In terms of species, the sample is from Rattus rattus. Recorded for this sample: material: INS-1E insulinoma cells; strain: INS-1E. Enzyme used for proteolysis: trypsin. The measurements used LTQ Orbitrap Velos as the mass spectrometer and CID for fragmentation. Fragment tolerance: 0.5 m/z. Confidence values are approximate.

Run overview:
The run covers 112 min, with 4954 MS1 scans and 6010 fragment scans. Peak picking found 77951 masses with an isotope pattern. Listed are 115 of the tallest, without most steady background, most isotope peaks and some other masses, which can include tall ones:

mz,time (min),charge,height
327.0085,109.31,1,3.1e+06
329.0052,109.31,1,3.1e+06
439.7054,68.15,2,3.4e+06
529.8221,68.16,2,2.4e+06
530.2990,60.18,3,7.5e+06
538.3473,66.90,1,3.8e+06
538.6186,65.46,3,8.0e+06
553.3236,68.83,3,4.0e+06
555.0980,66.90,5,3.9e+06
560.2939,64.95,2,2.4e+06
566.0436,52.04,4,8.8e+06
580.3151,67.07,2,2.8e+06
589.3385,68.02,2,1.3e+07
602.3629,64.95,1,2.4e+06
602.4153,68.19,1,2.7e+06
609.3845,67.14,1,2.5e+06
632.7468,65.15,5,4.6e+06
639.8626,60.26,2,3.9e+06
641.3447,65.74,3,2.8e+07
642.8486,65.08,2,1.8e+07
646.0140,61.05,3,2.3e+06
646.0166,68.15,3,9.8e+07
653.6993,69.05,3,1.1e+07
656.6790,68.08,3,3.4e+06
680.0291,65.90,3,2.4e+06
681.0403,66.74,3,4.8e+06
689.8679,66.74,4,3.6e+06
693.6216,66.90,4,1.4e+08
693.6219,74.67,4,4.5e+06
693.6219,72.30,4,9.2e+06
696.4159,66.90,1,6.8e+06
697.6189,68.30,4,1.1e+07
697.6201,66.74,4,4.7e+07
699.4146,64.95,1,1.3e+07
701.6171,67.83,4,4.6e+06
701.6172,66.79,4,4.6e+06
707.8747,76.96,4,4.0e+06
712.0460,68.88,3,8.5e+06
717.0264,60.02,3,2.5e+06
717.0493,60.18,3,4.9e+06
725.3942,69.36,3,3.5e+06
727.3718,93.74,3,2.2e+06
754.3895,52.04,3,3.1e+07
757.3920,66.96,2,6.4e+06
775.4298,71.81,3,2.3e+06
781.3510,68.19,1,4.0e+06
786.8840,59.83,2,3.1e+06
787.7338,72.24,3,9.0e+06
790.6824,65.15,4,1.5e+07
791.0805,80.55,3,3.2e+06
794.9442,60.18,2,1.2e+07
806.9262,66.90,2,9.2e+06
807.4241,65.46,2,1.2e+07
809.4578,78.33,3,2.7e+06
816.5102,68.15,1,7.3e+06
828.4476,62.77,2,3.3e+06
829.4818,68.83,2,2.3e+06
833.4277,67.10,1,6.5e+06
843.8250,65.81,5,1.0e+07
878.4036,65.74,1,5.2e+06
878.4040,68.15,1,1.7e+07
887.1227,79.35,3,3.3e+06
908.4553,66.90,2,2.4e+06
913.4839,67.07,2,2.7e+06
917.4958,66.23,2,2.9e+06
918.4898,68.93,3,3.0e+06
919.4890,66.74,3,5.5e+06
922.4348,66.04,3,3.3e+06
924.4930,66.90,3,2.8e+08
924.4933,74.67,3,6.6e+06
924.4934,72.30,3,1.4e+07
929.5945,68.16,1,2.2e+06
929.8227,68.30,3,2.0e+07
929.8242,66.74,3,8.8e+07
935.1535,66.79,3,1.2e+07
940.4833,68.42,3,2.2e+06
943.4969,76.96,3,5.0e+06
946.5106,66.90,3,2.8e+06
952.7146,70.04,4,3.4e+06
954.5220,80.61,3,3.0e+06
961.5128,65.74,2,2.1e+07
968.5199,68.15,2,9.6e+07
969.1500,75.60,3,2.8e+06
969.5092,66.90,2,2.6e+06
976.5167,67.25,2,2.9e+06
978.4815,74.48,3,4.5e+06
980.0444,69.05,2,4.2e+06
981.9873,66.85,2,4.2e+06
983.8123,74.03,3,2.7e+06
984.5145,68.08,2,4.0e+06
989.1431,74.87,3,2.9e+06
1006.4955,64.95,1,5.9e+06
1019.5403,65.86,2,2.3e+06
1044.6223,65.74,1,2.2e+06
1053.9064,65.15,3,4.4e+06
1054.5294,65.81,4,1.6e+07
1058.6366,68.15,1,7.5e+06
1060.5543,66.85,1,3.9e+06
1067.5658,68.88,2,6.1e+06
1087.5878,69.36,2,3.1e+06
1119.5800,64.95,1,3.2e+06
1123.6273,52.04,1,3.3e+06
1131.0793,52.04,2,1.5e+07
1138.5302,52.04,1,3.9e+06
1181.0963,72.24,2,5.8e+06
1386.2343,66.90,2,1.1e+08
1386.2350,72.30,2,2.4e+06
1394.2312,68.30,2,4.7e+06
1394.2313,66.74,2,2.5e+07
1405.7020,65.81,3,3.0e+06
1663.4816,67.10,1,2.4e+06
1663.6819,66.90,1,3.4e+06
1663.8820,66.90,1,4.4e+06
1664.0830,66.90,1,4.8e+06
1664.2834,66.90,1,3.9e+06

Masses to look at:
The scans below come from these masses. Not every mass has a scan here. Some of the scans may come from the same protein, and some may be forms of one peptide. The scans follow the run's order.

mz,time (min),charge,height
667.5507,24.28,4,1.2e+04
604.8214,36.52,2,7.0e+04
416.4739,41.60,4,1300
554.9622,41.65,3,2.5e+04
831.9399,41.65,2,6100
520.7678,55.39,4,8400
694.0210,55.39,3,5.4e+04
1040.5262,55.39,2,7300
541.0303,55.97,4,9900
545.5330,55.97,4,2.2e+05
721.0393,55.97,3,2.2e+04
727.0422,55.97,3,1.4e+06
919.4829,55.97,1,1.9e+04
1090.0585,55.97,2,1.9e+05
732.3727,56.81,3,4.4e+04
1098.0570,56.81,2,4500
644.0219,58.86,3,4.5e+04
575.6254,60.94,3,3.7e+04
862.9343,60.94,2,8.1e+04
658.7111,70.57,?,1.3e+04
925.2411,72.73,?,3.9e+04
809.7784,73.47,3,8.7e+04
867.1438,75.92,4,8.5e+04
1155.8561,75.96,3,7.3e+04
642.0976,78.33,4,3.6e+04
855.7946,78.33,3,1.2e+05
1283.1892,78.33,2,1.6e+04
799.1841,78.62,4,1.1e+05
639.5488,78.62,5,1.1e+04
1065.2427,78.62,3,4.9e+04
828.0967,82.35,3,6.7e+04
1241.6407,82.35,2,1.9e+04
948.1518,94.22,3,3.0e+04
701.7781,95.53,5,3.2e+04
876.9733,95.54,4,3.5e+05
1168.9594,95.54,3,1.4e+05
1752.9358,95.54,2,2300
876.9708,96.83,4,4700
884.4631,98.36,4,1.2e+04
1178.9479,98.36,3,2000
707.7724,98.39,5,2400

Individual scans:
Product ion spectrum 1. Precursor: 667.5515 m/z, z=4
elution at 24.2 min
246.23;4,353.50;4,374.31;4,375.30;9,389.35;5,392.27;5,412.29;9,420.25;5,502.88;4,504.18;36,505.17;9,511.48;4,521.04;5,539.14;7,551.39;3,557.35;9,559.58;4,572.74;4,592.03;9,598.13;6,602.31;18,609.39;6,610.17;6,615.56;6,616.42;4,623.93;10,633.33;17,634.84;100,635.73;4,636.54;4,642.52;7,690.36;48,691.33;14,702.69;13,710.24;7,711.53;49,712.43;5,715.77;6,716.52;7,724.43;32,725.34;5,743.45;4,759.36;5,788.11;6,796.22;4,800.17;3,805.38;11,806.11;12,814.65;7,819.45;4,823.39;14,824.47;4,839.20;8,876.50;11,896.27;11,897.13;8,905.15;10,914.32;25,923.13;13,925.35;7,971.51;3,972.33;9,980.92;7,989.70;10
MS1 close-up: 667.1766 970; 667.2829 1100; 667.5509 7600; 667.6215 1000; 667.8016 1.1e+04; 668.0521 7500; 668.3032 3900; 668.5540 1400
Potential peptides: no peptide assigned

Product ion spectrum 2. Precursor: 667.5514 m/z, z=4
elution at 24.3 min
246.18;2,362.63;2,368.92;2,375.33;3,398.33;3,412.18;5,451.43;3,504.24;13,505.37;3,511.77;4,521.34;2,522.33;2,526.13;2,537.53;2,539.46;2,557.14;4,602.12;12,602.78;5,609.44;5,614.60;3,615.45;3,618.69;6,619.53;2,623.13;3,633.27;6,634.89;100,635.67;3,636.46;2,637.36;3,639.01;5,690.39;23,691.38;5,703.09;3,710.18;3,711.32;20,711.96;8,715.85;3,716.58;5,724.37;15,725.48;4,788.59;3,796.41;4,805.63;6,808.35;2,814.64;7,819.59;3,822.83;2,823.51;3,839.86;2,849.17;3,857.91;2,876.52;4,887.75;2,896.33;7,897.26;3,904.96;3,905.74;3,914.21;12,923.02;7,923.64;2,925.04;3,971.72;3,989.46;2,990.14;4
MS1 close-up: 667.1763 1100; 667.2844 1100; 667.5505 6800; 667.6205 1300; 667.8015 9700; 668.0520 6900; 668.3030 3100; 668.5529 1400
Potential peptides:
1. (itraq8)-SGC(cam)DVNSPRQP(ox)GTDGEGEEEAR | 50%
2. (itraq8)-SGC(cam)DVNSP(ox)RQPGTDGEGEEEAR | 5%
Positional isomers that this scan does not fully resolve.
Ions assigned, assuming the first: 246.18 -> y2 +AR, 375.33 -> y3 +E, 504.24 -> y4 +E, 633.27 -> y5 +E, 690.39 -> y6 +G, 876.52 -> y8 +GE, 923.02 -> y17++, 609.44 -> b3 +(itraq8)-SGC(cam), 724.37 -> b4 +D, 823.51 -> b5 +V, 914.21 -> y17-H2O++, 505.37 -> y4 isotope, 691.38 -> y6 isotope, 725.48 -> b4 isotope

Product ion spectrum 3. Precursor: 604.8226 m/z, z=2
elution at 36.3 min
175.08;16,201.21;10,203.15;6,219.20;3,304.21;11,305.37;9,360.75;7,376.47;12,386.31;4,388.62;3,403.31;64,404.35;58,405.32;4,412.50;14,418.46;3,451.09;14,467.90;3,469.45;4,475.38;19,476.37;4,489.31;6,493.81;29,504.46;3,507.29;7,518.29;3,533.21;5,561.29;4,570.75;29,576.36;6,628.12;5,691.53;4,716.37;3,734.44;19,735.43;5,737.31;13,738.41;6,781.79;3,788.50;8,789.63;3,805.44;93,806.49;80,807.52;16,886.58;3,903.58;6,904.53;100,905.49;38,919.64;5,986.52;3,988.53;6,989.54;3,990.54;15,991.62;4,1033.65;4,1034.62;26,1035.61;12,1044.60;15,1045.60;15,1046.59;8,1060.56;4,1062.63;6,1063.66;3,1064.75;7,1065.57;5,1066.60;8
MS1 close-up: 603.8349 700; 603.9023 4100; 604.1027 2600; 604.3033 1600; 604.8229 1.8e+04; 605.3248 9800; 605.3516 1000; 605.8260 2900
Potential peptides:
1. (itraq8)-VAESDLDR | 98%
Ions assigned: 175.08 -> y1 +R, 403.31 -> y3 +LD, 518.29 -> y4 +D, 734.44 -> y6 +ES, 805.44 -> y7 +A, 475.38 -> b2 +(itraq8)-VA, 691.53 -> b4 +ES, 919.64 -> b6 +DL, 1034.62 -> b7 +D, 386.31 -> y3-NH3, 716.37 -> y6-H2O, 788.50 -> b5-H2O, 376.47 -> a1, 576.36 -> a3, 476.37 -> b2 isotope, 735.43 -> y6 isotope, 789.63 -> b5-H2O isotope, 1035.61 -> b7 isotope

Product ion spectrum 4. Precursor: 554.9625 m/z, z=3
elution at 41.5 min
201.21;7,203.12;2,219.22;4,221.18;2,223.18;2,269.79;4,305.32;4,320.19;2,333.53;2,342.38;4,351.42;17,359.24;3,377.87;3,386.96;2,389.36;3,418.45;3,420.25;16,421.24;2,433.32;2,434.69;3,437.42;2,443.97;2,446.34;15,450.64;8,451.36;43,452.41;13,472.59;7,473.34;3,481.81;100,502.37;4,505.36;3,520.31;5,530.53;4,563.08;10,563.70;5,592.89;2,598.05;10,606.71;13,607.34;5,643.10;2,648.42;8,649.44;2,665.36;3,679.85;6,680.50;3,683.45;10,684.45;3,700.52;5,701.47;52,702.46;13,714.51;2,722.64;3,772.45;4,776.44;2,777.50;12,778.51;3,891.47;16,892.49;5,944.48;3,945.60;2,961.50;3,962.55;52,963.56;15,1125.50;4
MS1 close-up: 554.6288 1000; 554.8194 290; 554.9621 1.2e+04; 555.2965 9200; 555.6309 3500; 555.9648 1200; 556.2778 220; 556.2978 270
Potential peptides:
1. (itraq8)-DIDENAYSK(itraq8) | 99%
Ions assigned: 451.36 -> y1 +K(itraq8), 269.79 -> y2++ +S, 701.47 -> y3 +Y, 351.42 -> y3++, 772.45 -> y4 +A, 420.25 -> b1 +(itraq8)-D, 648.42 -> b3 +ID, 777.50 -> b4 +E, 389.36 -> b4++, 891.47 -> b5 +N, 446.34 -> b5++, 962.55 -> b6 +A, 481.81 -> b6++, 1125.50 -> b7 +Y, 563.08 -> b7++, 606.71 -> b8++ +S, 433.32 -> y1-H2O, 520.31 -> y2-H2O, 683.45 -> y3-H2O, 944.48 -> b6-H2O, 598.05 -> b8-H2O++, 505.36 -> a2, 421.24 -> b1 isotope, 452.41 -> y1 isotope, 649.44 -> b3 isotope, 702.46 -> y3 isotope, 778.51 -> b4 isotope, 892.49 -> b5 isotope, 945.60 -> b6-H2O isotope, 963.56 -> b6 isotope

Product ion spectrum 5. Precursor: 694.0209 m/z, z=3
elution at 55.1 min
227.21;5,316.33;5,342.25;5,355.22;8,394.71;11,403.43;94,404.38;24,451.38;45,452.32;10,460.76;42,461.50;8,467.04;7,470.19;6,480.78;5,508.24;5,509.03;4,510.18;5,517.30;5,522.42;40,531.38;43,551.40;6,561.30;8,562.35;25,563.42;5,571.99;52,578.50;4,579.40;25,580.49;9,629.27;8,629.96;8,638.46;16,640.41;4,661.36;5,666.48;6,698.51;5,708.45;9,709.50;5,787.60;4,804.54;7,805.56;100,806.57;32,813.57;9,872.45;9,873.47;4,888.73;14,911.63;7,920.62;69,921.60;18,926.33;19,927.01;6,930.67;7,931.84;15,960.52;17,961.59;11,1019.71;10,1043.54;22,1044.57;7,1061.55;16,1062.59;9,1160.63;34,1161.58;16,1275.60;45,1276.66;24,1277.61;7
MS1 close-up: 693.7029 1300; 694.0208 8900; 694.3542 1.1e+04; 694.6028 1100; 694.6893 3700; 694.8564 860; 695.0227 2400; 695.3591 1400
Potential peptides:
1. (itraq8)-VM(ox)M(ox)DFTVDPEQK(itraq8) | 99%
Ions assigned: 451.38 -> y1 +K(itraq8), 579.40 -> y2 +Q, 708.45 -> y3 +E, 805.56 -> y4 +P, 403.43 -> y4++, 920.62 -> y5 +D, 460.76 -> y5++, 1019.71 -> y6 +V, 551.40 -> b2 +(itraq8)-VM(ox), 698.51 -> b3 +M(ox), 813.57 -> b4 +D, 960.52 -> b5 +F, 1061.55 -> b6 +T, 531.38 -> b6++, 1160.63 -> b7 +V, 1275.60 -> b8 +D, 638.46 -> b8++, 562.35 -> y2-NH3, 787.60 -> y4-H2O, 1043.54 -> b6-H2O, 522.42 -> b6-H2O++, 571.99 -> b7-H2O++, 561.30 -> y7++ or y2-H2O, 452.32 -> y1 isotope, 563.42 -> y2-NH3 isotope, 580.49 -> y2 isotope, 709.50 -> y3 isotope, 806.57 -> y4 isotope, 921.60 -> y5 isotope, 961.59 -> b5 isotope, 1044.57 -> b6-H2O isotope, 1062.59 -> b6 isotope, 1161.58 -> b7 isotope, 1276.66 -> b8 isotope

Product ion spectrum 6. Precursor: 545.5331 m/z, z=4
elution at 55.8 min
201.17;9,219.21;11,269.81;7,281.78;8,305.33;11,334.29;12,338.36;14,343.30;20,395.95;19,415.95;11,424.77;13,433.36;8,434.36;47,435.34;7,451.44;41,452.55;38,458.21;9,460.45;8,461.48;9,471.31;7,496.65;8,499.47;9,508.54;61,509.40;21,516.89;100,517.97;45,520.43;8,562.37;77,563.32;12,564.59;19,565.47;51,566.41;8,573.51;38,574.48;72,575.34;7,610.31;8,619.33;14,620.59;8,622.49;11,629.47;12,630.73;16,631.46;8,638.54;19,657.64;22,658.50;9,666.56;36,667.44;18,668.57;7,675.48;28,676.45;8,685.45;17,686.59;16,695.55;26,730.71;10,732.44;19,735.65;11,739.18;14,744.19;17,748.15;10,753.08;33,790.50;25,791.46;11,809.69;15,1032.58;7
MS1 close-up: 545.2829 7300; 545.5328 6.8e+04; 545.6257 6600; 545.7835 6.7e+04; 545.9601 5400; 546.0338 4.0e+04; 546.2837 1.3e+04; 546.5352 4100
Potential peptides:
1. (itraq8)-EQLDNQLDAYM(ox)SK(itraq8) | 99%
Ions assigned: 451.44 -> y1 +K(itraq8), 269.81 -> y2++ +S, 685.45 -> y3 +M(ox), 343.30 -> y3++, 424.77 -> y4++ +Y, 460.45 -> y5++ +A, 574.48 -> y7++ +LD, 638.54 -> y8++ +Q, 695.55 -> y9++ +N, 753.08 -> y10++ +D, 809.69 -> y11++ +L, 434.36 -> b1 +(itraq8)-E, 562.37 -> b2 +Q, 281.78 -> b2++, 675.48 -> b3 +L, 790.50 -> b4 +D, 1032.58 -> b6 +NQ, 516.89 -> b6++, 573.51 -> b7++ +L, 666.56 -> b9++ +DA, 748.15 -> b10++ +Y, 433.36 -> y1-H2O, 520.43 -> y2-H2O, 564.59 -> b7-H2O++, 739.18 -> b10-H2O++, 435.34 -> b1 isotope, 563.32 -> b2 isotope, 676.45 -> b3 isotope, 791.46 -> b4 isotope

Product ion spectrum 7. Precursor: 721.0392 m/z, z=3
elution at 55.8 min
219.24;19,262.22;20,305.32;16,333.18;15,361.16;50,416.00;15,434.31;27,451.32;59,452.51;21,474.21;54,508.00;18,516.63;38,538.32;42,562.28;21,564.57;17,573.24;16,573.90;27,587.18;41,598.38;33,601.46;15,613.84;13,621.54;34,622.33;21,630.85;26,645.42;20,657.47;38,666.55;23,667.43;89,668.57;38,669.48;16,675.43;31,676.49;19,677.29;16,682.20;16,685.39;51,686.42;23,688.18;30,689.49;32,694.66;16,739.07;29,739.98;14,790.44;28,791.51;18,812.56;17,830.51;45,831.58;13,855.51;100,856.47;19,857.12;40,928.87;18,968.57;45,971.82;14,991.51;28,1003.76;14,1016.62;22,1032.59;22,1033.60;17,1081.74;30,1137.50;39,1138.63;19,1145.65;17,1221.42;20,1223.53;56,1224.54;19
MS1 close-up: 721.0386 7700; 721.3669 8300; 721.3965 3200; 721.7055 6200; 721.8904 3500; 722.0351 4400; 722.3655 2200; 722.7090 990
Potential peptides: unidentified

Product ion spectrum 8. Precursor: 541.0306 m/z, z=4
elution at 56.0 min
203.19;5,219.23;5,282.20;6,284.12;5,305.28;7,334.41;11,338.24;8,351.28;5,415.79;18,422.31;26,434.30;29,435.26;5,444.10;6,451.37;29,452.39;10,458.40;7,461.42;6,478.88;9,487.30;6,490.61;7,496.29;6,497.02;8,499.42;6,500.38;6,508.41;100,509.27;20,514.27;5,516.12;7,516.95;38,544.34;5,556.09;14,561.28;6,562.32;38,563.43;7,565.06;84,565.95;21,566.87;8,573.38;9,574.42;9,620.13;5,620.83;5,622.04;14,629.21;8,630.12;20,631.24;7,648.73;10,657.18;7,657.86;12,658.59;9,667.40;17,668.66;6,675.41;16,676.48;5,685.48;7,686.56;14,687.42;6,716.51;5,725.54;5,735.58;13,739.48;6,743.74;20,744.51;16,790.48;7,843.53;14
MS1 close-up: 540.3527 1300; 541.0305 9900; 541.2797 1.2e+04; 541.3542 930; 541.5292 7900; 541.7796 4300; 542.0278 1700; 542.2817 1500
Potential peptides: unassigned

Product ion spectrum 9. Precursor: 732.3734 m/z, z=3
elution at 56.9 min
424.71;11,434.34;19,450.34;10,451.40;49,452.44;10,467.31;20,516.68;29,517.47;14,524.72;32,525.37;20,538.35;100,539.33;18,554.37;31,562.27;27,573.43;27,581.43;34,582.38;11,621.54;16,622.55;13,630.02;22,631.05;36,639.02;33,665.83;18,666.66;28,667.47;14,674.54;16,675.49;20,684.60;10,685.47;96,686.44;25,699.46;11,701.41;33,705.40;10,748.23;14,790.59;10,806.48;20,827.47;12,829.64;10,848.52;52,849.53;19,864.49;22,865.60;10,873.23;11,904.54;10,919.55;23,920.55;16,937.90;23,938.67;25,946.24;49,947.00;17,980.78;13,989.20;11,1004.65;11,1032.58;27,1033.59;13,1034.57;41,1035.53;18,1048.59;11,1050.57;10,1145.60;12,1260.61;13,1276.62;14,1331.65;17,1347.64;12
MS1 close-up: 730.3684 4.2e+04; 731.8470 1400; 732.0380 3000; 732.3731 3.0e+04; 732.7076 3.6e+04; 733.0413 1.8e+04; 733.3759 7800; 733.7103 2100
Against scan 6, this peptide measures about 16.00 Da heavier. Shared peaks include that scan's b1, b2, b3, b4, b6, b9++, b10++ and y1. Moved by the same mass: that scan's y3 to 701.41.
Potential peptides:
1. (itraq8)-EQLDNQLDAYM(diox)SK(itraq8) | 90%
Ions assigned: 451.40 -> y1 +K(itraq8), 538.35 -> y2 +S, 701.41 -> y3 +M(diox), 864.49 -> y4 +Y, 1050.57 -> y6 +DA, 434.34 -> b1 +(itraq8)-E, 562.27 -> b2 +Q, 675.49 -> b3 +L, 790.59 -> b4 +D, 904.54 -> b5 +N, 1032.58 -> b6 +Q, 1145.60 -> b7 +L, 1260.61 -> b8 +D, 631.05 -> b8++, 1331.65 -> b9 +A, 666.66 -> b9++, 748.23 -> b10++ +Y, 829.64 -> b11++ +M(diox), 573.43 -> b7++ or y7-H2O++, 452.44 -> y1 isotope, 539.33 -> y2 isotope, 865.60 -> y4 isotope, 1033.59 -> b6 isotope

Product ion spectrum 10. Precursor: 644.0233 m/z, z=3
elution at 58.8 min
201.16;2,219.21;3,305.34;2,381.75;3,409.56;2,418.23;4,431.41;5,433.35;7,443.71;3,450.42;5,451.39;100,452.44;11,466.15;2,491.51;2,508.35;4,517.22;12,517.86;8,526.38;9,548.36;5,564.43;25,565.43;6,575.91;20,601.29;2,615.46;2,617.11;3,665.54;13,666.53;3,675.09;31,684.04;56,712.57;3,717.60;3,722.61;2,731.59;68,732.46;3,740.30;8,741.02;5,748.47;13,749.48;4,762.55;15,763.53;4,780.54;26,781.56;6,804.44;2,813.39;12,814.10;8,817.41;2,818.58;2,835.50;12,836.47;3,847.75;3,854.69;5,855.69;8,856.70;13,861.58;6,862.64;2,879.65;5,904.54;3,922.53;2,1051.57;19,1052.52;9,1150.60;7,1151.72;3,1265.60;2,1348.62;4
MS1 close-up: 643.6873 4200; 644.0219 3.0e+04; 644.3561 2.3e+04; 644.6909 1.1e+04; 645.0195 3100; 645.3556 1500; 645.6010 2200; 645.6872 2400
Potential peptides:
1. (itraq8)-QDSLSSEVDTLK(itraq8) | 99%
Ions assigned: 451.39 -> y1 +K(itraq8), 564.43 -> y2 +L, 665.54 -> y3 +T, 780.54 -> y4 +D, 879.65 -> y5 +V, 748.47 -> b4, 835.50 -> b5 +S, 922.53 -> b6 +S, 1051.57 -> b7 +E, 526.38 -> b7++, 1150.60 -> b8 +V, 575.91 -> b8++, 1265.60 -> b9 +D, 684.04 -> b10++ +T, 762.55 -> y4-H2O, 861.58 -> y5-H2O, 817.41 -> b5-H2O, 904.54 -> b6-H2O, 517.22 -> b7-H2O++, 675.09 -> b10-H2O++, 731.59 -> b11-H2O++, 452.44 -> y1 isotope, 565.43 -> y2 isotope, 666.53 -> y3 isotope, 781.56 -> y4 isotope, 836.47 -> b5 isotope, 1052.52 -> b7 isotope, 1151.72 -> b8 isotope

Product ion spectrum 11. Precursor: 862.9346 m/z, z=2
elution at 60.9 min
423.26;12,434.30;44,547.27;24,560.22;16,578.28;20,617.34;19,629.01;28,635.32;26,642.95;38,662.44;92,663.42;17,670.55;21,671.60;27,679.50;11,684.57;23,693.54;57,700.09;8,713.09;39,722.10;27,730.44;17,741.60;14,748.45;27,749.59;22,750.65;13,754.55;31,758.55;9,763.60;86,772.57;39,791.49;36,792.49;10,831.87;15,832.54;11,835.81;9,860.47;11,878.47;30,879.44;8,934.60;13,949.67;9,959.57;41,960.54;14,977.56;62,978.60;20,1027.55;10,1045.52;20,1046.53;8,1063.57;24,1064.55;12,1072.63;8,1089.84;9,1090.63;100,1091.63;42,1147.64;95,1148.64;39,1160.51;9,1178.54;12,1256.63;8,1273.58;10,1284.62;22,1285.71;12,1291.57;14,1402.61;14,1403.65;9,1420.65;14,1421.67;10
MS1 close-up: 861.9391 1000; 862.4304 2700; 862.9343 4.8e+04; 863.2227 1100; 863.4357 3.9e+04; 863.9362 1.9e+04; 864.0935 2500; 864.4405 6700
Potential peptides:
1. (itraq8)-EIDESVLGHTGTY | 99%
Ions assigned: 578.28 -> y5, 635.32 -> y6 +G, 748.45 -> y7 +L, 934.60 -> y9 +SV, 1063.57 -> y10 +E, 1178.54 -> y11 +D, 1291.57 -> y12 +I, 434.30 -> b1 +(itraq8)-E, 547.27 -> b2 +I, 662.44 -> b3 +D, 791.49 -> b4 +E, 878.47 -> b5 +S, 977.56 -> b6 +V, 1090.63 -> b7 +L, 1147.64 -> b8 +G, 1284.62 -> b9 +H, 642.95 -> b9++, 693.54 -> b10++ +T, 722.10 -> b11++ +G, 772.57 -> b12++ +T, 423.26 -> y4-H2O, 617.34 -> y6-H2O, 730.44 -> y7-H2O, 1045.52 -> y10-H2O, 860.47 -> b5-H2O, 959.57 -> b6-H2O, 1072.63 -> b7-H2O, 663.42 -> b3 isotope, 792.49 -> b4 isotope, 879.44 -> b5 isotope, 960.54 -> b6-H2O isotope, 978.60 -> b6 isotope, 1046.53 -> y10-H2O isotope, 1064.55 -> y10 isotope, 1091.63 -> b7 isotope, 1148.64 -> b8 isotope, 1285.71 -> b9 isotope

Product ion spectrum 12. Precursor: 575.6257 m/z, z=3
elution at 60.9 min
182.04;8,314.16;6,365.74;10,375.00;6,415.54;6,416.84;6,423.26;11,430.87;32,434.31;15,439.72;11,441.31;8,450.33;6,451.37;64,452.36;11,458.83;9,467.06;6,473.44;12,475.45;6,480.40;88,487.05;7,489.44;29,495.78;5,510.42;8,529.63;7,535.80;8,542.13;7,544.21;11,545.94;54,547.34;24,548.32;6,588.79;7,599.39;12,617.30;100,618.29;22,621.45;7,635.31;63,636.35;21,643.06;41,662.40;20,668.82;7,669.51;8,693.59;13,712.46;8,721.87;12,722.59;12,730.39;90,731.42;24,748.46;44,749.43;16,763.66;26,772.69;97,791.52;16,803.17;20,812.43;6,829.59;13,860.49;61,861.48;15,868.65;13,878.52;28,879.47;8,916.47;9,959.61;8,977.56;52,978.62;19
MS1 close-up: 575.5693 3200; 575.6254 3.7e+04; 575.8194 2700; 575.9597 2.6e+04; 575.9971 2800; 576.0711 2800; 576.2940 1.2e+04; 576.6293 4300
Same neutral mass as scan 11, in a different charge state and at about the same time. Shared peaks include scan 11's b5, b6, b9++, b10++, b11++, b12++, y6 and y7.
Potential peptides:
1. (itraq8)-EIDESVLGHTGTY | 99%
Ions assigned: 182.04 -> y1 +Y, 441.31 -> y4 +TGT, 635.31 -> y6 +GH, 748.46 -> y7 +L, 375.00 -> y7++, 434.31 -> b1 +(itraq8)-E, 547.34 -> b2 +I, 662.40 -> b3 +D, 791.52 -> b4 +E, 878.52 -> b5 +S, 977.56 -> b6 +V, 489.44 -> b6++, 545.94 -> b7++ +L, 643.06 -> b9++ +GH, 693.59 -> b10++ +T, 721.87 -> b11++ +G, 772.69 -> b12++ +T, 423.26 -> y4-H2O, 365.74 -> y7-H2O++, 916.47 -> y9-H2O, 458.83 -> y9-H2O++, 860.49 -> b5-H2O, 480.40 -> b6-H2O++, 763.66 -> b12-H2O++, 548.32 -> b2 isotope, 636.35 -> y6 isotope, 749.43 -> y7 isotope, 861.48 -> b5-H2O isotope, 879.47 -> b5 isotope, 978.62 -> b6 isotope

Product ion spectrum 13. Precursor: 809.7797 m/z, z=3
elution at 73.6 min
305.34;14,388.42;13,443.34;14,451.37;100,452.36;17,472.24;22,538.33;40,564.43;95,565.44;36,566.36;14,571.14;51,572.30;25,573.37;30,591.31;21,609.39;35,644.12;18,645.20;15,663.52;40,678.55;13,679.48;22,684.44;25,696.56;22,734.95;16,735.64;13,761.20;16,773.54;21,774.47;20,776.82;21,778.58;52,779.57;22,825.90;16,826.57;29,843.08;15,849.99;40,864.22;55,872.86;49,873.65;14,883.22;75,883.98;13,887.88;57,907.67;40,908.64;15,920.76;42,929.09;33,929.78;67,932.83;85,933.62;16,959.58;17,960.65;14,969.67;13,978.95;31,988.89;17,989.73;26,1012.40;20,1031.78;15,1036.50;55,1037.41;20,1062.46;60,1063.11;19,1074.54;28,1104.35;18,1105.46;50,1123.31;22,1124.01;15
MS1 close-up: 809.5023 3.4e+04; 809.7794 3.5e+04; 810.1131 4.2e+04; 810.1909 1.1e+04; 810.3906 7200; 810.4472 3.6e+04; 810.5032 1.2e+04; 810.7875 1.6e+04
Potential peptides:
1. (ac)-SGGLDVLQM(ox)K(itraq8)EEDVLK(itraq8) | 99%
Ions assigned: 451.37 -> y1 +K(itraq8), 564.43 -> y2 +L, 663.52 -> y3 +V, 778.58 -> y4 +D, 907.67 -> y5 +E, 734.95 -> y7++ +K(itraq8)E, 872.86 -> y9++ +QM(ox), 929.09 -> y10++ +L, 978.95 -> y11++ +V, 472.24 -> b5, 684.44 -> b7 +VL, 959.58 -> b9 +QM(ox), 696.56 -> b10++ +K(itraq8), 883.22 -> b13++ +EED, 932.83 -> b14++ +V, 1036.50 -> y6 or y12++, 452.36 -> y1 isotope, 565.44 -> y2 isotope, 779.57 -> y4 isotope, 908.64 -> y5 isotope

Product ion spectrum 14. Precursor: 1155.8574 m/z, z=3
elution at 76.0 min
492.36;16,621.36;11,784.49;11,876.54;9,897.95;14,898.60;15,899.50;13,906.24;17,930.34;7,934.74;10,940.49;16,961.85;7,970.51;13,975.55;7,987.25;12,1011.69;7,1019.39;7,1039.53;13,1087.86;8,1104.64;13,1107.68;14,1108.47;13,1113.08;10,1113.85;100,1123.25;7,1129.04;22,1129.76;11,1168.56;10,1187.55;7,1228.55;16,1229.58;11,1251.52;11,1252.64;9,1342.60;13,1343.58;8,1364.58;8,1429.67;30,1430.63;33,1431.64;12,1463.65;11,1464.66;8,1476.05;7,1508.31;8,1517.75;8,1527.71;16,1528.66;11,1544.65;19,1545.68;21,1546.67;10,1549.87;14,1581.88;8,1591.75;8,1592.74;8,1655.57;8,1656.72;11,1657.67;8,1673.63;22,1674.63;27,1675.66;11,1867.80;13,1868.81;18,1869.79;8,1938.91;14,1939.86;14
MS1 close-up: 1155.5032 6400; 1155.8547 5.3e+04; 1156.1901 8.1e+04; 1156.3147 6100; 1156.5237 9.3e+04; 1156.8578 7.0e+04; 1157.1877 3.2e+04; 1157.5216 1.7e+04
Potential peptides:
1. (itraq8)-M(ox)TEEEVEM(ox)LVAGHEDSNGC(cam)INYEAFVR | 99%
Ions assigned: 492.36 -> y4, 621.36 -> y5 +E, 784.49 -> y6 +Y, 1228.55 -> y10, 1342.60 -> y11 +N, 1429.67 -> y12 +S, 1544.65 -> y13 +D, 1673.63 -> y14 +E, 906.24 -> y15++ +H, 1867.80 -> y16 +G, 934.74 -> y16++, 1938.91 -> y17 +A, 940.49 -> b5, 1039.53 -> b6 +V, 1168.56 -> b7 +E, 1527.71 -> b10 +M(ox)LV, 1656.72 -> y14-NH3, 1229.58 -> y10 isotope, 1343.58 -> y11 isotope, 1528.66 -> b10 isotope, 1545.68 -> y13 isotope, 1657.67 -> y14-NH3 isotope, 1674.63 -> y14 isotope, 1868.81 -> y16 isotope, 1939.86 -> y17 isotope

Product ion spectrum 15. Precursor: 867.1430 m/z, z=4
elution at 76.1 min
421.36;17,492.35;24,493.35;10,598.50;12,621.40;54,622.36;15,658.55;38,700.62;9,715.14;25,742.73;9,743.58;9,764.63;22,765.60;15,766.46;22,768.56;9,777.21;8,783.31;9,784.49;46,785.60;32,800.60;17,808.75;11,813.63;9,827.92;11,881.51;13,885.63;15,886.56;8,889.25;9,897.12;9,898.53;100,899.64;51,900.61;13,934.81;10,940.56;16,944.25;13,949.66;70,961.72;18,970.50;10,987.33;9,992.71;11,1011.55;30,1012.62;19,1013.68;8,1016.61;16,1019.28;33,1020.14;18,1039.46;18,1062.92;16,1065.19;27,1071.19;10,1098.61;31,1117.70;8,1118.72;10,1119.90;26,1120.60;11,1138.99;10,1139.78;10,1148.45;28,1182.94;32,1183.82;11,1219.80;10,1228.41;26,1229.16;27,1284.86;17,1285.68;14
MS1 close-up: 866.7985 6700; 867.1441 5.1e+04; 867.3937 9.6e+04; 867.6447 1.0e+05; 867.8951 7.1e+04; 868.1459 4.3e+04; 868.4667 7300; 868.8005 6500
The same neutral mass as scan 14, at another charge and at about the same time. Recurring here: that scan's b5, b6, y4, y5 and y6.
Potential peptides:
1. (itraq8)-M(ox)TEEEVEM(ox)LVAGHEDSNGC(cam)INYEAFVR | 99%
Ions assigned: 421.36 -> y3 +FVR, 492.35 -> y4 +A, 621.40 -> y5 +E, 784.49 -> y6 +Y, 898.53 -> y7 +N, 1011.55 -> y8 +I, 940.56 -> b5, 1039.46 -> b6 +V, 658.55 -> b8++ +EM(ox), 961.72 -> b14++, 1284.86 -> b20++, 766.46 -> y6-H2O, 881.51 -> y7-NH3, 897.12 -> b13++ or y15-H2O++, 1019.28 -> b15++ or y18++, 493.35 -> y4 isotope, 622.36 -> y5 isotope, 899.64 -> y7 isotope, 1012.62 -> y8 isotope

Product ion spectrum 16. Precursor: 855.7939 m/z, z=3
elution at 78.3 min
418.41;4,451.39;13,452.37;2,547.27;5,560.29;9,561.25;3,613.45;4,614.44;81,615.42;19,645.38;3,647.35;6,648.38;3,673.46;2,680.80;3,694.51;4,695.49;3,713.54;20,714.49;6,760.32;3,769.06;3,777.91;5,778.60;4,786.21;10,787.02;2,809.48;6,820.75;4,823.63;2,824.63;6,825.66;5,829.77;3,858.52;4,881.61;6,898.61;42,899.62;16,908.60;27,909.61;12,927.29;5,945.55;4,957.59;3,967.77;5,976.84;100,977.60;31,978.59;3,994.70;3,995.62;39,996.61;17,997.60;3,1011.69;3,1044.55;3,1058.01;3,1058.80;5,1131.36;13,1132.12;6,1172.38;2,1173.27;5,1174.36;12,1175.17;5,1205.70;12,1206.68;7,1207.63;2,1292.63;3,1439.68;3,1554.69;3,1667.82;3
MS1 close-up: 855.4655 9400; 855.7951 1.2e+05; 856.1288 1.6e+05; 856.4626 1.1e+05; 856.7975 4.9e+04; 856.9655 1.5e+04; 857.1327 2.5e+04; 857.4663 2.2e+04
Potential peptides:
1. (itraq8)-LEFDVSPLSM(ox)DIGQVYK(itraq8) | 99%
Ions assigned: 451.39 -> y1 +K(itraq8), 614.44 -> y2 +Y, 713.54 -> y3 +V, 898.61 -> y5 +GQ, 1011.69 -> y6 +I, 786.21 -> y11++, 418.41 -> b1 +(itraq8)-L, 694.51 -> b3 +EF, 809.48 -> b4 +D, 908.60 -> b5 +V, 995.62 -> b6 +S, 1205.70 -> b8 +PL, 1292.63 -> b9 +S, 1439.68 -> b10 +M(ox), 1554.69 -> b11 +D, 777.91 -> b11++, 1667.82 -> b12 +I, 976.84 -> b15++ +GQV, 1058.01 -> b16++ +Y, 823.63 -> y4-H2O, 824.63 -> y4-NH3, 881.61 -> y5-NH3, 994.70 -> y6-NH3, 769.06 -> b11-H2O++, 452.37 -> y1 isotope, 615.42 -> y2 isotope, 714.49 -> y3 isotope, 899.62 -> y5 isotope, 909.61 -> b5 isotope, 996.61 -> b6 isotope, 1206.68 -> b8 isotope

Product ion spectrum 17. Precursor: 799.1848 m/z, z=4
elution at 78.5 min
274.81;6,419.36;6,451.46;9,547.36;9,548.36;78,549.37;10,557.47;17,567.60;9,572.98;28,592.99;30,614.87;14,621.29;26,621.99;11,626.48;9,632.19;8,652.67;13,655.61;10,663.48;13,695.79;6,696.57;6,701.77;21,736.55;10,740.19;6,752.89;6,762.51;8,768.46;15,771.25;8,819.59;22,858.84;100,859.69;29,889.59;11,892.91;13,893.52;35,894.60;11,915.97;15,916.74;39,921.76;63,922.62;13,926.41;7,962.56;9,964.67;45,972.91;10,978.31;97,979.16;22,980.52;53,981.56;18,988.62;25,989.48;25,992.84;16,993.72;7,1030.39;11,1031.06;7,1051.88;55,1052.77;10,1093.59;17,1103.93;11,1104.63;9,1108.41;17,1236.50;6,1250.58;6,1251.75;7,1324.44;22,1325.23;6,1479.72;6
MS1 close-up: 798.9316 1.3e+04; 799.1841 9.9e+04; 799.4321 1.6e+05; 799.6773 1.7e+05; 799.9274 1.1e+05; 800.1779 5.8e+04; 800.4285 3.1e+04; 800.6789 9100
Potential peptides:
1. (itraq8)-LLDNEVFDLDPDLQEPSQITK(itraq8)R | 99%
Ions assigned: 567.60 -> y7++, 632.19 -> y8++ +E, 695.79 -> y9++ +Q, 752.89 -> y10++ +L, 858.84 -> y12++ +PD, 572.98 -> y12+++, 915.97 -> y13++ +D, 972.91 -> y14++ +L, 1030.39 -> y15++ +D, 1103.93 -> y16++ +F, 926.41 -> y21+++, 889.59 -> b5, 988.62 -> b6 +V, 1250.58 -> b8 +FD, 740.19 -> b10++ +LD, 1031.06 -> b15++, 893.52 -> b13-H2O++

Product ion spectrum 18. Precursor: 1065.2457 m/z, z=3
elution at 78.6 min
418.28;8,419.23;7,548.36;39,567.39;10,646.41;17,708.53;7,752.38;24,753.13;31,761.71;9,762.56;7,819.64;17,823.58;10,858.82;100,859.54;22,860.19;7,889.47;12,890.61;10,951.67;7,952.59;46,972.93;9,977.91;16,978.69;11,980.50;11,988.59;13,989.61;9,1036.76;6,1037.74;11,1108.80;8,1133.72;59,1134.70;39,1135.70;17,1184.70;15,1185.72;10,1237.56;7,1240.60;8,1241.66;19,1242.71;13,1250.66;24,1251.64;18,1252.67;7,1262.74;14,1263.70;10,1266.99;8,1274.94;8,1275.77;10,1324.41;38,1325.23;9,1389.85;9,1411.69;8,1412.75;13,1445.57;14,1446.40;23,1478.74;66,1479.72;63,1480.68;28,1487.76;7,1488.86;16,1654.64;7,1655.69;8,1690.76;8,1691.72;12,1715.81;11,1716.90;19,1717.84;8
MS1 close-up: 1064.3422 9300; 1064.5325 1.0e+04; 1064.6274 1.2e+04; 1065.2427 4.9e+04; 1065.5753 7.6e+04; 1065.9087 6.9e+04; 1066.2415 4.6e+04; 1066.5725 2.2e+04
The same neutral mass as scan 17, at another charge and at about the same time. The peaks in common include scan 17's b5, b6, b8, y7++, y12++ and y14++.
Potential peptides:
1. (itraq8)-LLDNEVFDLDPDLQEPSQITK(itraq8)R | 99%
Ions assigned: 708.53 -> y3 +TK(itraq8)R, 1036.76 -> y6 +SQI, 1133.72 -> y7 +P, 567.39 -> y7++, 1262.74 -> y8 +E, 752.38 -> y10++ +LQ, 1715.81 -> y12 +PD, 858.82 -> y12++, 972.93 -> y14++ +LD, 1274.94 -> y19++, 418.28 -> b1 +(itraq8)-L, 646.41 -> b3 +LD, 889.47 -> b5 +NE, 988.59 -> b6 +V, 1250.66 -> b8 +FD, 1478.74 -> b10 +LD, 1690.76 -> b12 +PD, 989.61 -> b6 isotope, 1134.70 -> y7 isotope, 1251.64 -> b8 isotope, 1263.70 -> y8 isotope, 1479.72 -> b10 isotope

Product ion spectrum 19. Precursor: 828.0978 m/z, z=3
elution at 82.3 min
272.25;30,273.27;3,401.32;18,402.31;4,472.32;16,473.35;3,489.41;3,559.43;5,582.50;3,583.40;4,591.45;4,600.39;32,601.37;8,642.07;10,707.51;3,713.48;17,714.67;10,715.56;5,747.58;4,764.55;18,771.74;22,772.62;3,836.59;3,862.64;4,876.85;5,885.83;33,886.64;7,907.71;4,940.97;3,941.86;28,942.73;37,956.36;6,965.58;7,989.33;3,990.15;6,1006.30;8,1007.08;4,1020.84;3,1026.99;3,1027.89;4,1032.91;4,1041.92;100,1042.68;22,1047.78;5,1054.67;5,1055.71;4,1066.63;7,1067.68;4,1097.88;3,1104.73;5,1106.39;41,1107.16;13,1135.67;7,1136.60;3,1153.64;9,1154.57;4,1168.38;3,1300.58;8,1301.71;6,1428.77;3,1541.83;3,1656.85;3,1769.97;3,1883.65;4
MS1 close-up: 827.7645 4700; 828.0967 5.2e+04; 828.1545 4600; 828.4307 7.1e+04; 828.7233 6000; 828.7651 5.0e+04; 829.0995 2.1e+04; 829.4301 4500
Potential peptides:
1. (itraq8)-ALW(diox)EETSFQLDLLQAEPR | 90%
Ions assigned: 272.25 -> y2 +PR, 401.32 -> y3 +E, 472.32 -> y4 +A, 600.39 -> y5 +Q, 713.48 -> y6 +L, 1054.67 -> y9 +LDL, 489.41 -> b2 +(itraq8)-AL, 707.51 -> b3 +W(diox), 836.59 -> b4 +E, 965.58 -> b5 +E, 1066.63 -> b6 +T, 1153.64 -> b7 +S, 1300.58 -> b8 +F, 1428.77 -> b9 +Q, 1541.83 -> b10 +L, 771.74 -> b10++, 1656.85 -> b11 +D, 1769.97 -> b12 +L, 885.83 -> b12++, 941.86 -> b13++ +L, 1006.30 -> b14++ +Q, 1041.92 -> b15++ +A, 1106.39 -> b16++ +E, 1135.67 -> b7-H2O, 642.07 -> b8-H2O++, 402.31 -> y3 isotope, 473.35 -> y4 isotope, 601.37 -> y5 isotope, 714.67 -> y6 isotope, 1055.71 -> y9 isotope, 1067.68 -> b6 isotope, 1136.60 -> b7-H2O isotope, 1301.71 -> b8 isotope

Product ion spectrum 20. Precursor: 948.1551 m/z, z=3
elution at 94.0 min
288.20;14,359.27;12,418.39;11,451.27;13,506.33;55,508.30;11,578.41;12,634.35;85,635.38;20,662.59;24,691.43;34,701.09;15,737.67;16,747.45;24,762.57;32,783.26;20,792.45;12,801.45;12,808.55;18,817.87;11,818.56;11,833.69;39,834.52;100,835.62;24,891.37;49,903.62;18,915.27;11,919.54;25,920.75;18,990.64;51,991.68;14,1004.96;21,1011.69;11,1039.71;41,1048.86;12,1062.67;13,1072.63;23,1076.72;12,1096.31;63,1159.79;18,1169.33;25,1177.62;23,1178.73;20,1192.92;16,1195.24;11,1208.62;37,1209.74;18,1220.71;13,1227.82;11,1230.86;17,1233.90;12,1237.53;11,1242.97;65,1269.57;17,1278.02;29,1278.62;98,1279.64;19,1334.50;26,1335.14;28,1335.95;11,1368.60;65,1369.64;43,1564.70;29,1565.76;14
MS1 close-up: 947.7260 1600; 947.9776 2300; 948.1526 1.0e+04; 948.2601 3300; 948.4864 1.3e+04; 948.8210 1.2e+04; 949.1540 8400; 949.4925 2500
Potential peptides:
1. (itraq8)-C(cam)LIAEVW(diox)C(cam)PVTDLDSIQFALR | 90%
Ions assigned: 288.20 -> y2 +LR, 359.27 -> y3 +A, 506.33 -> y4 +F, 634.35 -> y5 +Q, 747.45 -> y6 +I, 834.52 -> y7 +S, 1062.67 -> y9 +LD, 1177.62 -> y10 +D, 1278.62 -> y11 +T, 817.87 -> y14++ +C(cam)PV, 1076.72 -> y18++, 578.41 -> b2 +(itraq8)-C(cam)L, 691.43 -> b3 +I, 762.57 -> b4 +A, 990.64 -> b6 +EV, 1208.62 -> b7 +W(diox), 1368.60 -> b8 +C(cam), 1564.70 -> b10 +PV, 833.69 -> b11++ +T, 1004.96 -> b14++ +DLD, 1169.33 -> b17++ +SIQ, 1242.97 -> b18++ +F, 1278.02 -> b19++ +A, 1335.14 -> b20++ +L, 1039.71 -> b15-H2O++, 1096.31 -> b16-H2O++, 891.37 -> b12++ or b5, 635.38 -> y5 isotope, 835.62 -> y7 isotope, 991.68 -> b6 isotope, 1178.73 -> y10 isotope, 1209.74 -> b7 isotope, 1279.64 -> y11 isotope, 1369.64 -> b8 isotope, 1565.76 -> b10 isotope

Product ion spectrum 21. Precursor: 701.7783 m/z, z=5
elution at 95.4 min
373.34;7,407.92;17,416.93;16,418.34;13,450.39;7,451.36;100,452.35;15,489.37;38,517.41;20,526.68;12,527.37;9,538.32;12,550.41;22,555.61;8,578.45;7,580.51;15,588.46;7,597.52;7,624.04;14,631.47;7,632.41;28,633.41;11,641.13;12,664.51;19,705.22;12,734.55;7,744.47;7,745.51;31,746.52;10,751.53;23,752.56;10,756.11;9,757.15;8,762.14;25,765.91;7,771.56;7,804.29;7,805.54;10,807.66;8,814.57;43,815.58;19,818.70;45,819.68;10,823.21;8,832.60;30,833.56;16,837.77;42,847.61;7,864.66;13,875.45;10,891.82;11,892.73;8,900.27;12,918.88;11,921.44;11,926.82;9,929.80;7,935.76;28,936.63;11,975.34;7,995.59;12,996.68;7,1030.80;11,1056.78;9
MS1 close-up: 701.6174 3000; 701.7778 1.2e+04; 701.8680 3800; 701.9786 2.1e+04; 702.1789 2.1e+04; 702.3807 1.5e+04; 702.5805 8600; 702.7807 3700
Potential peptides:
1. (itraq8)-LVDISYGGENGFNQAIELSTEVLSNVK(itraq8) | 99%
Ions assigned: 451.36 -> y1 +K(itraq8), 550.41 -> y2 +V, 664.51 -> y3 +N, 751.53 -> y4 +S, 864.66 -> y5 +L, 597.52 -> y8++ +TEV, 641.13 -> y9++ +S, 762.14 -> y11++ +EL, 818.70 -> y12++ +I, 975.34 -> y15++ +NQA, 418.34 -> b1 +(itraq8)-L, 517.41 -> b2 +V, 632.41 -> b3 +D, 745.51 -> b4 +I, 832.60 -> b5 +S, 995.59 -> b6 +Y, 900.27 -> b14++, 935.76 -> b15++ +A, 1056.78 -> b17++ +IE, 734.55 -> y4-NH3, 847.61 -> y5-NH3, 814.57 -> b5-H2O, 489.37 -> a2, 452.35 -> y1 isotope, 633.41 -> b3 isotope, 746.52 -> b4 isotope, 752.56 -> y4 isotope, 815.58 -> b5-H2O isotope, 833.56 -> b5 isotope, 996.68 -> b6 isotope

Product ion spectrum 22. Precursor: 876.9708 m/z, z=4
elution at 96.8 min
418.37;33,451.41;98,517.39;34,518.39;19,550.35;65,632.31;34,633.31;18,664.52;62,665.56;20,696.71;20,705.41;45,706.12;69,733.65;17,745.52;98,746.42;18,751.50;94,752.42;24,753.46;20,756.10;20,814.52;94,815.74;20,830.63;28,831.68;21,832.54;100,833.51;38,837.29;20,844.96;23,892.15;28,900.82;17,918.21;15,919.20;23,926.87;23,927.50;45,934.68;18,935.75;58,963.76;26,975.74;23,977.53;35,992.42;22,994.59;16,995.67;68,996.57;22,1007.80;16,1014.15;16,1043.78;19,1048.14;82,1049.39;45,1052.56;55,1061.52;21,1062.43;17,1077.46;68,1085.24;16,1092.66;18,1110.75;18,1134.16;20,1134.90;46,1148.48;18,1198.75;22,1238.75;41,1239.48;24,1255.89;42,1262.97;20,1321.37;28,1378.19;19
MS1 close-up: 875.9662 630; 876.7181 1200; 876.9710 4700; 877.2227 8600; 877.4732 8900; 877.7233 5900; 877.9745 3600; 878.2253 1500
The same neutral mass as scan 21, in a different charge state. The peaks in common include scan 21's b4, b5, b6, b15++, y1, y2, y3 and y4.
Potential peptides:
1. (itraq8)-LVDISYGGENGFNQAIELSTEVLSNVK(itraq8) | 99%
Ions assigned: 451.41 -> y1 +K(itraq8), 550.35 -> y2 +V, 664.52 -> y3 +N, 751.50 -> y4 +S, 963.76 -> y6 +VL, 1092.66 -> y7 +E, 918.21 -> y14++, 1077.46 -> y17++ +GFN, 1134.16 -> y18++ +N, 1198.75 -> y19++ +E, 1255.89 -> y21++ +GG, 418.37 -> b1 +(itraq8)-L, 517.39 -> b2 +V, 632.31 -> b3 +D, 745.52 -> b4 +I, 832.54 -> b5 +S, 995.67 -> b6 +Y, 1052.56 -> b7 +G, 1238.75 -> b9 +GE, 935.75 -> b15++, 992.42 -> b16++ +I, 1321.37 -> b22++, 1378.19 -> b23++ +L, 814.52 -> b5-H2O, 633.31 -> b3 isotope, 665.56 -> y3 isotope, 746.42 -> b4 isotope, 752.42 -> y4 isotope, 833.51 -> b5 isotope, 996.57 -> b6 isotope

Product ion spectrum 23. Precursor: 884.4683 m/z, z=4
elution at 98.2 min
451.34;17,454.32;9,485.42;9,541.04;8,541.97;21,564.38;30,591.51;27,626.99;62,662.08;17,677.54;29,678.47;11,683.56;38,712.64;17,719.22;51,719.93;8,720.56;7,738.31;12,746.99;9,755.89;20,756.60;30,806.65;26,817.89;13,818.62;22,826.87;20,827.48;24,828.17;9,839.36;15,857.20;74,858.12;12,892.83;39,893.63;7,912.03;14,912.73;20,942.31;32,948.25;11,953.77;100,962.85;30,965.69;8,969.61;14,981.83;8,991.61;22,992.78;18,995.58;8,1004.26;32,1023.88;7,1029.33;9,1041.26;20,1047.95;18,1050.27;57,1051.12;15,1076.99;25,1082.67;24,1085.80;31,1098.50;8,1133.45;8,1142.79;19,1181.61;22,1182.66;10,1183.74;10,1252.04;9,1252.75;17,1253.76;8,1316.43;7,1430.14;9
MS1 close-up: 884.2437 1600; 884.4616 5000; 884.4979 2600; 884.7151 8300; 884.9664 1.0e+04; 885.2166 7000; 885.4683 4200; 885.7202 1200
Potential peptides:
1. (itraq8)-LEQM(ox)FLVALADTVATTSTELDENRDK(itraq8) | 99%
Ions assigned: 451.34 -> y1 +K(itraq8), 965.69 -> y5, 541.04 -> y6++ +D, 712.64 -> y9++ +TEL, 806.65 -> y11++ +TS, 857.20 -> y12++ +T, 892.83 -> y13++ +A, 942.31 -> y14++ +V, 1050.27 -> y16++ +DT, 1085.80 -> y17++ +A, 969.61 -> b5, 1082.67 -> b6 +L, 1181.61 -> b7 +V, 1252.75 -> b8 +A, 626.99 -> b8++, 683.56 -> b9++ +L, 912.03 -> b14++, 962.85 -> b15++ +T, 953.77 -> b15-H2O++, 1004.26 -> b16-H2O++, 662.08 -> y8++ or y15+++, 755.89 -> y10++ or y18-H2O+++, 818.62 -> y20+++ or y4-H2O, 1182.66 -> b7 isotope, 1253.76 -> b8 isotope

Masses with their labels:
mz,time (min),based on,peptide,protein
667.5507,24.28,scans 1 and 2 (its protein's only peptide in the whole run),(itraq8)-SGC(cam)DVNSPRQP(ox)GTDGEGEEEAR (only a guess),"Ankfy1, if the peptide is right (rests on one peptide)"
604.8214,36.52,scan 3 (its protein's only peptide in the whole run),(itraq8)-VAESDLDR,Elmod2 (rests on one peptide)
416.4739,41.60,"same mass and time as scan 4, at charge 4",(itraq8)-DIDENAYSK(itraq8),Psmd2
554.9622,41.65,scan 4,(itraq8)-DIDENAYSK(itraq8),Psmd2
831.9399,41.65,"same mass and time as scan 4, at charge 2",(itraq8)-DIDENAYSK(itraq8),Psmd2
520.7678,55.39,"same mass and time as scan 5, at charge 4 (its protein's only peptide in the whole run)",(itraq8)-VM(ox)M(ox)DFTVDPEQK(itraq8),Ptcd3 (rests on one peptide)
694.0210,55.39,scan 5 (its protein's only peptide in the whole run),(itraq8)-VM(ox)M(ox)DFTVDPEQK(itraq8),Ptcd3 (rests on one peptide)
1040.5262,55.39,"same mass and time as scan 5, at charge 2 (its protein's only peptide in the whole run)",(itraq8)-VM(ox)M(ox)DFTVDPEQK(itraq8),Ptcd3 (rests on one peptide)
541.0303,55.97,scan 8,unknown,-
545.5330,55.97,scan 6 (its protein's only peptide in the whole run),(itraq8)-EQLDNQLDAYM(ox)SK(itraq8),Chtop (rests on one peptide)
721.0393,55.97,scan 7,unknown,-
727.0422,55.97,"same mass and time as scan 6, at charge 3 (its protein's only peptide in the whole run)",(itraq8)-EQLDNQLDAYM(ox)SK(itraq8),Chtop (rests on one peptide)
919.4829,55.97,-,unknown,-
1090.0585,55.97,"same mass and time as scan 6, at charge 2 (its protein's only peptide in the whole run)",(itraq8)-EQLDNQLDAYM(ox)SK(itraq8),Chtop (rests on one peptide)
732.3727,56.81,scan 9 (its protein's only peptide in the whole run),(itraq8)-EQLDNQLDAYM(diox)SK(itraq8),Chtop (rests on one peptide)
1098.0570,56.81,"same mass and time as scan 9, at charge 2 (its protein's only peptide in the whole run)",(itraq8)-EQLDNQLDAYM(diox)SK(itraq8),Chtop (rests on one peptide)
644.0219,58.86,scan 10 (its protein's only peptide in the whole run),(itraq8)-QDSLSSEVDTLK(itraq8),Golga3 (rests on one peptide)
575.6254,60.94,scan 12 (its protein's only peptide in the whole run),(itraq8)-EIDESVLGHTGTY,Timm44 (rests on one peptide)
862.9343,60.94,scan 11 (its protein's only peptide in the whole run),(itraq8)-EIDESVLGHTGTY,Timm44 (rests on one peptide)
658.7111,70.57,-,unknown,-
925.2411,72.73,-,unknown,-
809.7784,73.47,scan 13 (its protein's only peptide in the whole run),(ac)-SGGLDVLQM(ox)K(itraq8)EEDVLK(itraq8),Rpsa (rests on one peptide)
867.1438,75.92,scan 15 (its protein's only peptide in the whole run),(itraq8)-M(ox)TEEEVEM(ox)LVAGHEDSNGC(cam)INYEAFVR,Myosin light polypeptide 6 (A6KSE2) (rests on one peptide)
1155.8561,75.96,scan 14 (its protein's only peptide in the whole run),(itraq8)-M(ox)TEEEVEM(ox)LVAGHEDSNGC(cam)INYEAFVR,Myosin light polypeptide 6 (A6KSE2) (rests on one peptide)
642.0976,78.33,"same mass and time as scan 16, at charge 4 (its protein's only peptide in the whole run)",(itraq8)-LEFDVSPLSM(ox)DIGQVYK(itraq8),Aasdhppt (rests on one peptide)
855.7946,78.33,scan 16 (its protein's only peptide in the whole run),(itraq8)-LEFDVSPLSM(ox)DIGQVYK(itraq8),Aasdhppt (rests on one peptide)
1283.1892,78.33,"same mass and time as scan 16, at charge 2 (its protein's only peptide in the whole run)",(itraq8)-LEFDVSPLSM(ox)DIGQVYK(itraq8),Aasdhppt (rests on one peptide)
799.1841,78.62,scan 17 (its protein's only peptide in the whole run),(itraq8)-LLDNEVFDLDPDLQEPSQITK(itraq8)R,Tbc1d8 (rests on one peptide)
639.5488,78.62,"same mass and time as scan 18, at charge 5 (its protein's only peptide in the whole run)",(itraq8)-LLDNEVFDLDPDLQEPSQITK(itraq8)R,Tbc1d8 (rests on one peptide)
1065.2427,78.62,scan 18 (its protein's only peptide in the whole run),(itraq8)-LLDNEVFDLDPDLQEPSQITK(itraq8)R,Tbc1d8 (rests on one peptide)
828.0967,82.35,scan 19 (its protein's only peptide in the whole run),(itraq8)-ALW(diox)EETSFQLDLLQAEPR,Pfas (rests on one peptide)
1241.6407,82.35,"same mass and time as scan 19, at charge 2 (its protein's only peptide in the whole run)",(itraq8)-ALW(diox)EETSFQLDLLQAEPR,Pfas (rests on one peptide)
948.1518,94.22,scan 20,(itraq8)-C(cam)LIAEVW(diox)C(cam)PVTDLDSIQFALR,Atp6v0a1
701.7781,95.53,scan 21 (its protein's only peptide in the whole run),(itraq8)-LVDISYGGENGFNQAIELSTEVLSNVK(itraq8),Etf1 (rests on one peptide)
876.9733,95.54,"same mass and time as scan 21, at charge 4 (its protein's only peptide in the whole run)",(itraq8)-LVDISYGGENGFNQAIELSTEVLSNVK(itraq8),Etf1 (rests on one peptide)
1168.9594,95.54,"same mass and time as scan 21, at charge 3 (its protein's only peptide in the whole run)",(itraq8)-LVDISYGGENGFNQAIELSTEVLSNVK(itraq8),Etf1 (rests on one peptide)
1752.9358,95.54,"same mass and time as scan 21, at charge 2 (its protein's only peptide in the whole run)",(itraq8)-LVDISYGGENGFNQAIELSTEVLSNVK(itraq8),Etf1 (rests on one peptide)
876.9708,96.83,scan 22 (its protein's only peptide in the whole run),(itraq8)-LVDISYGGENGFNQAIELSTEVLSNVK(itraq8),Etf1 (rests on one peptide)
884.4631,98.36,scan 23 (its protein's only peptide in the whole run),(itraq8)-LEQM(ox)FLVALADTVATTSTELDENRDK(itraq8),Dmxl2 (rests on one peptide)
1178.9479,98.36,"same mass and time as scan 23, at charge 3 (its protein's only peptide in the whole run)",(itraq8)-LEQM(ox)FLVALADTVATTSTELDENRDK(itraq8),Dmxl2 (rests on one peptide)
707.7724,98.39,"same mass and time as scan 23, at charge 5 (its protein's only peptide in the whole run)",(itraq8)-LEQM(ox)FLVALADTVATTSTELDENRDK(itraq8),Dmxl2 (rests on one peptide)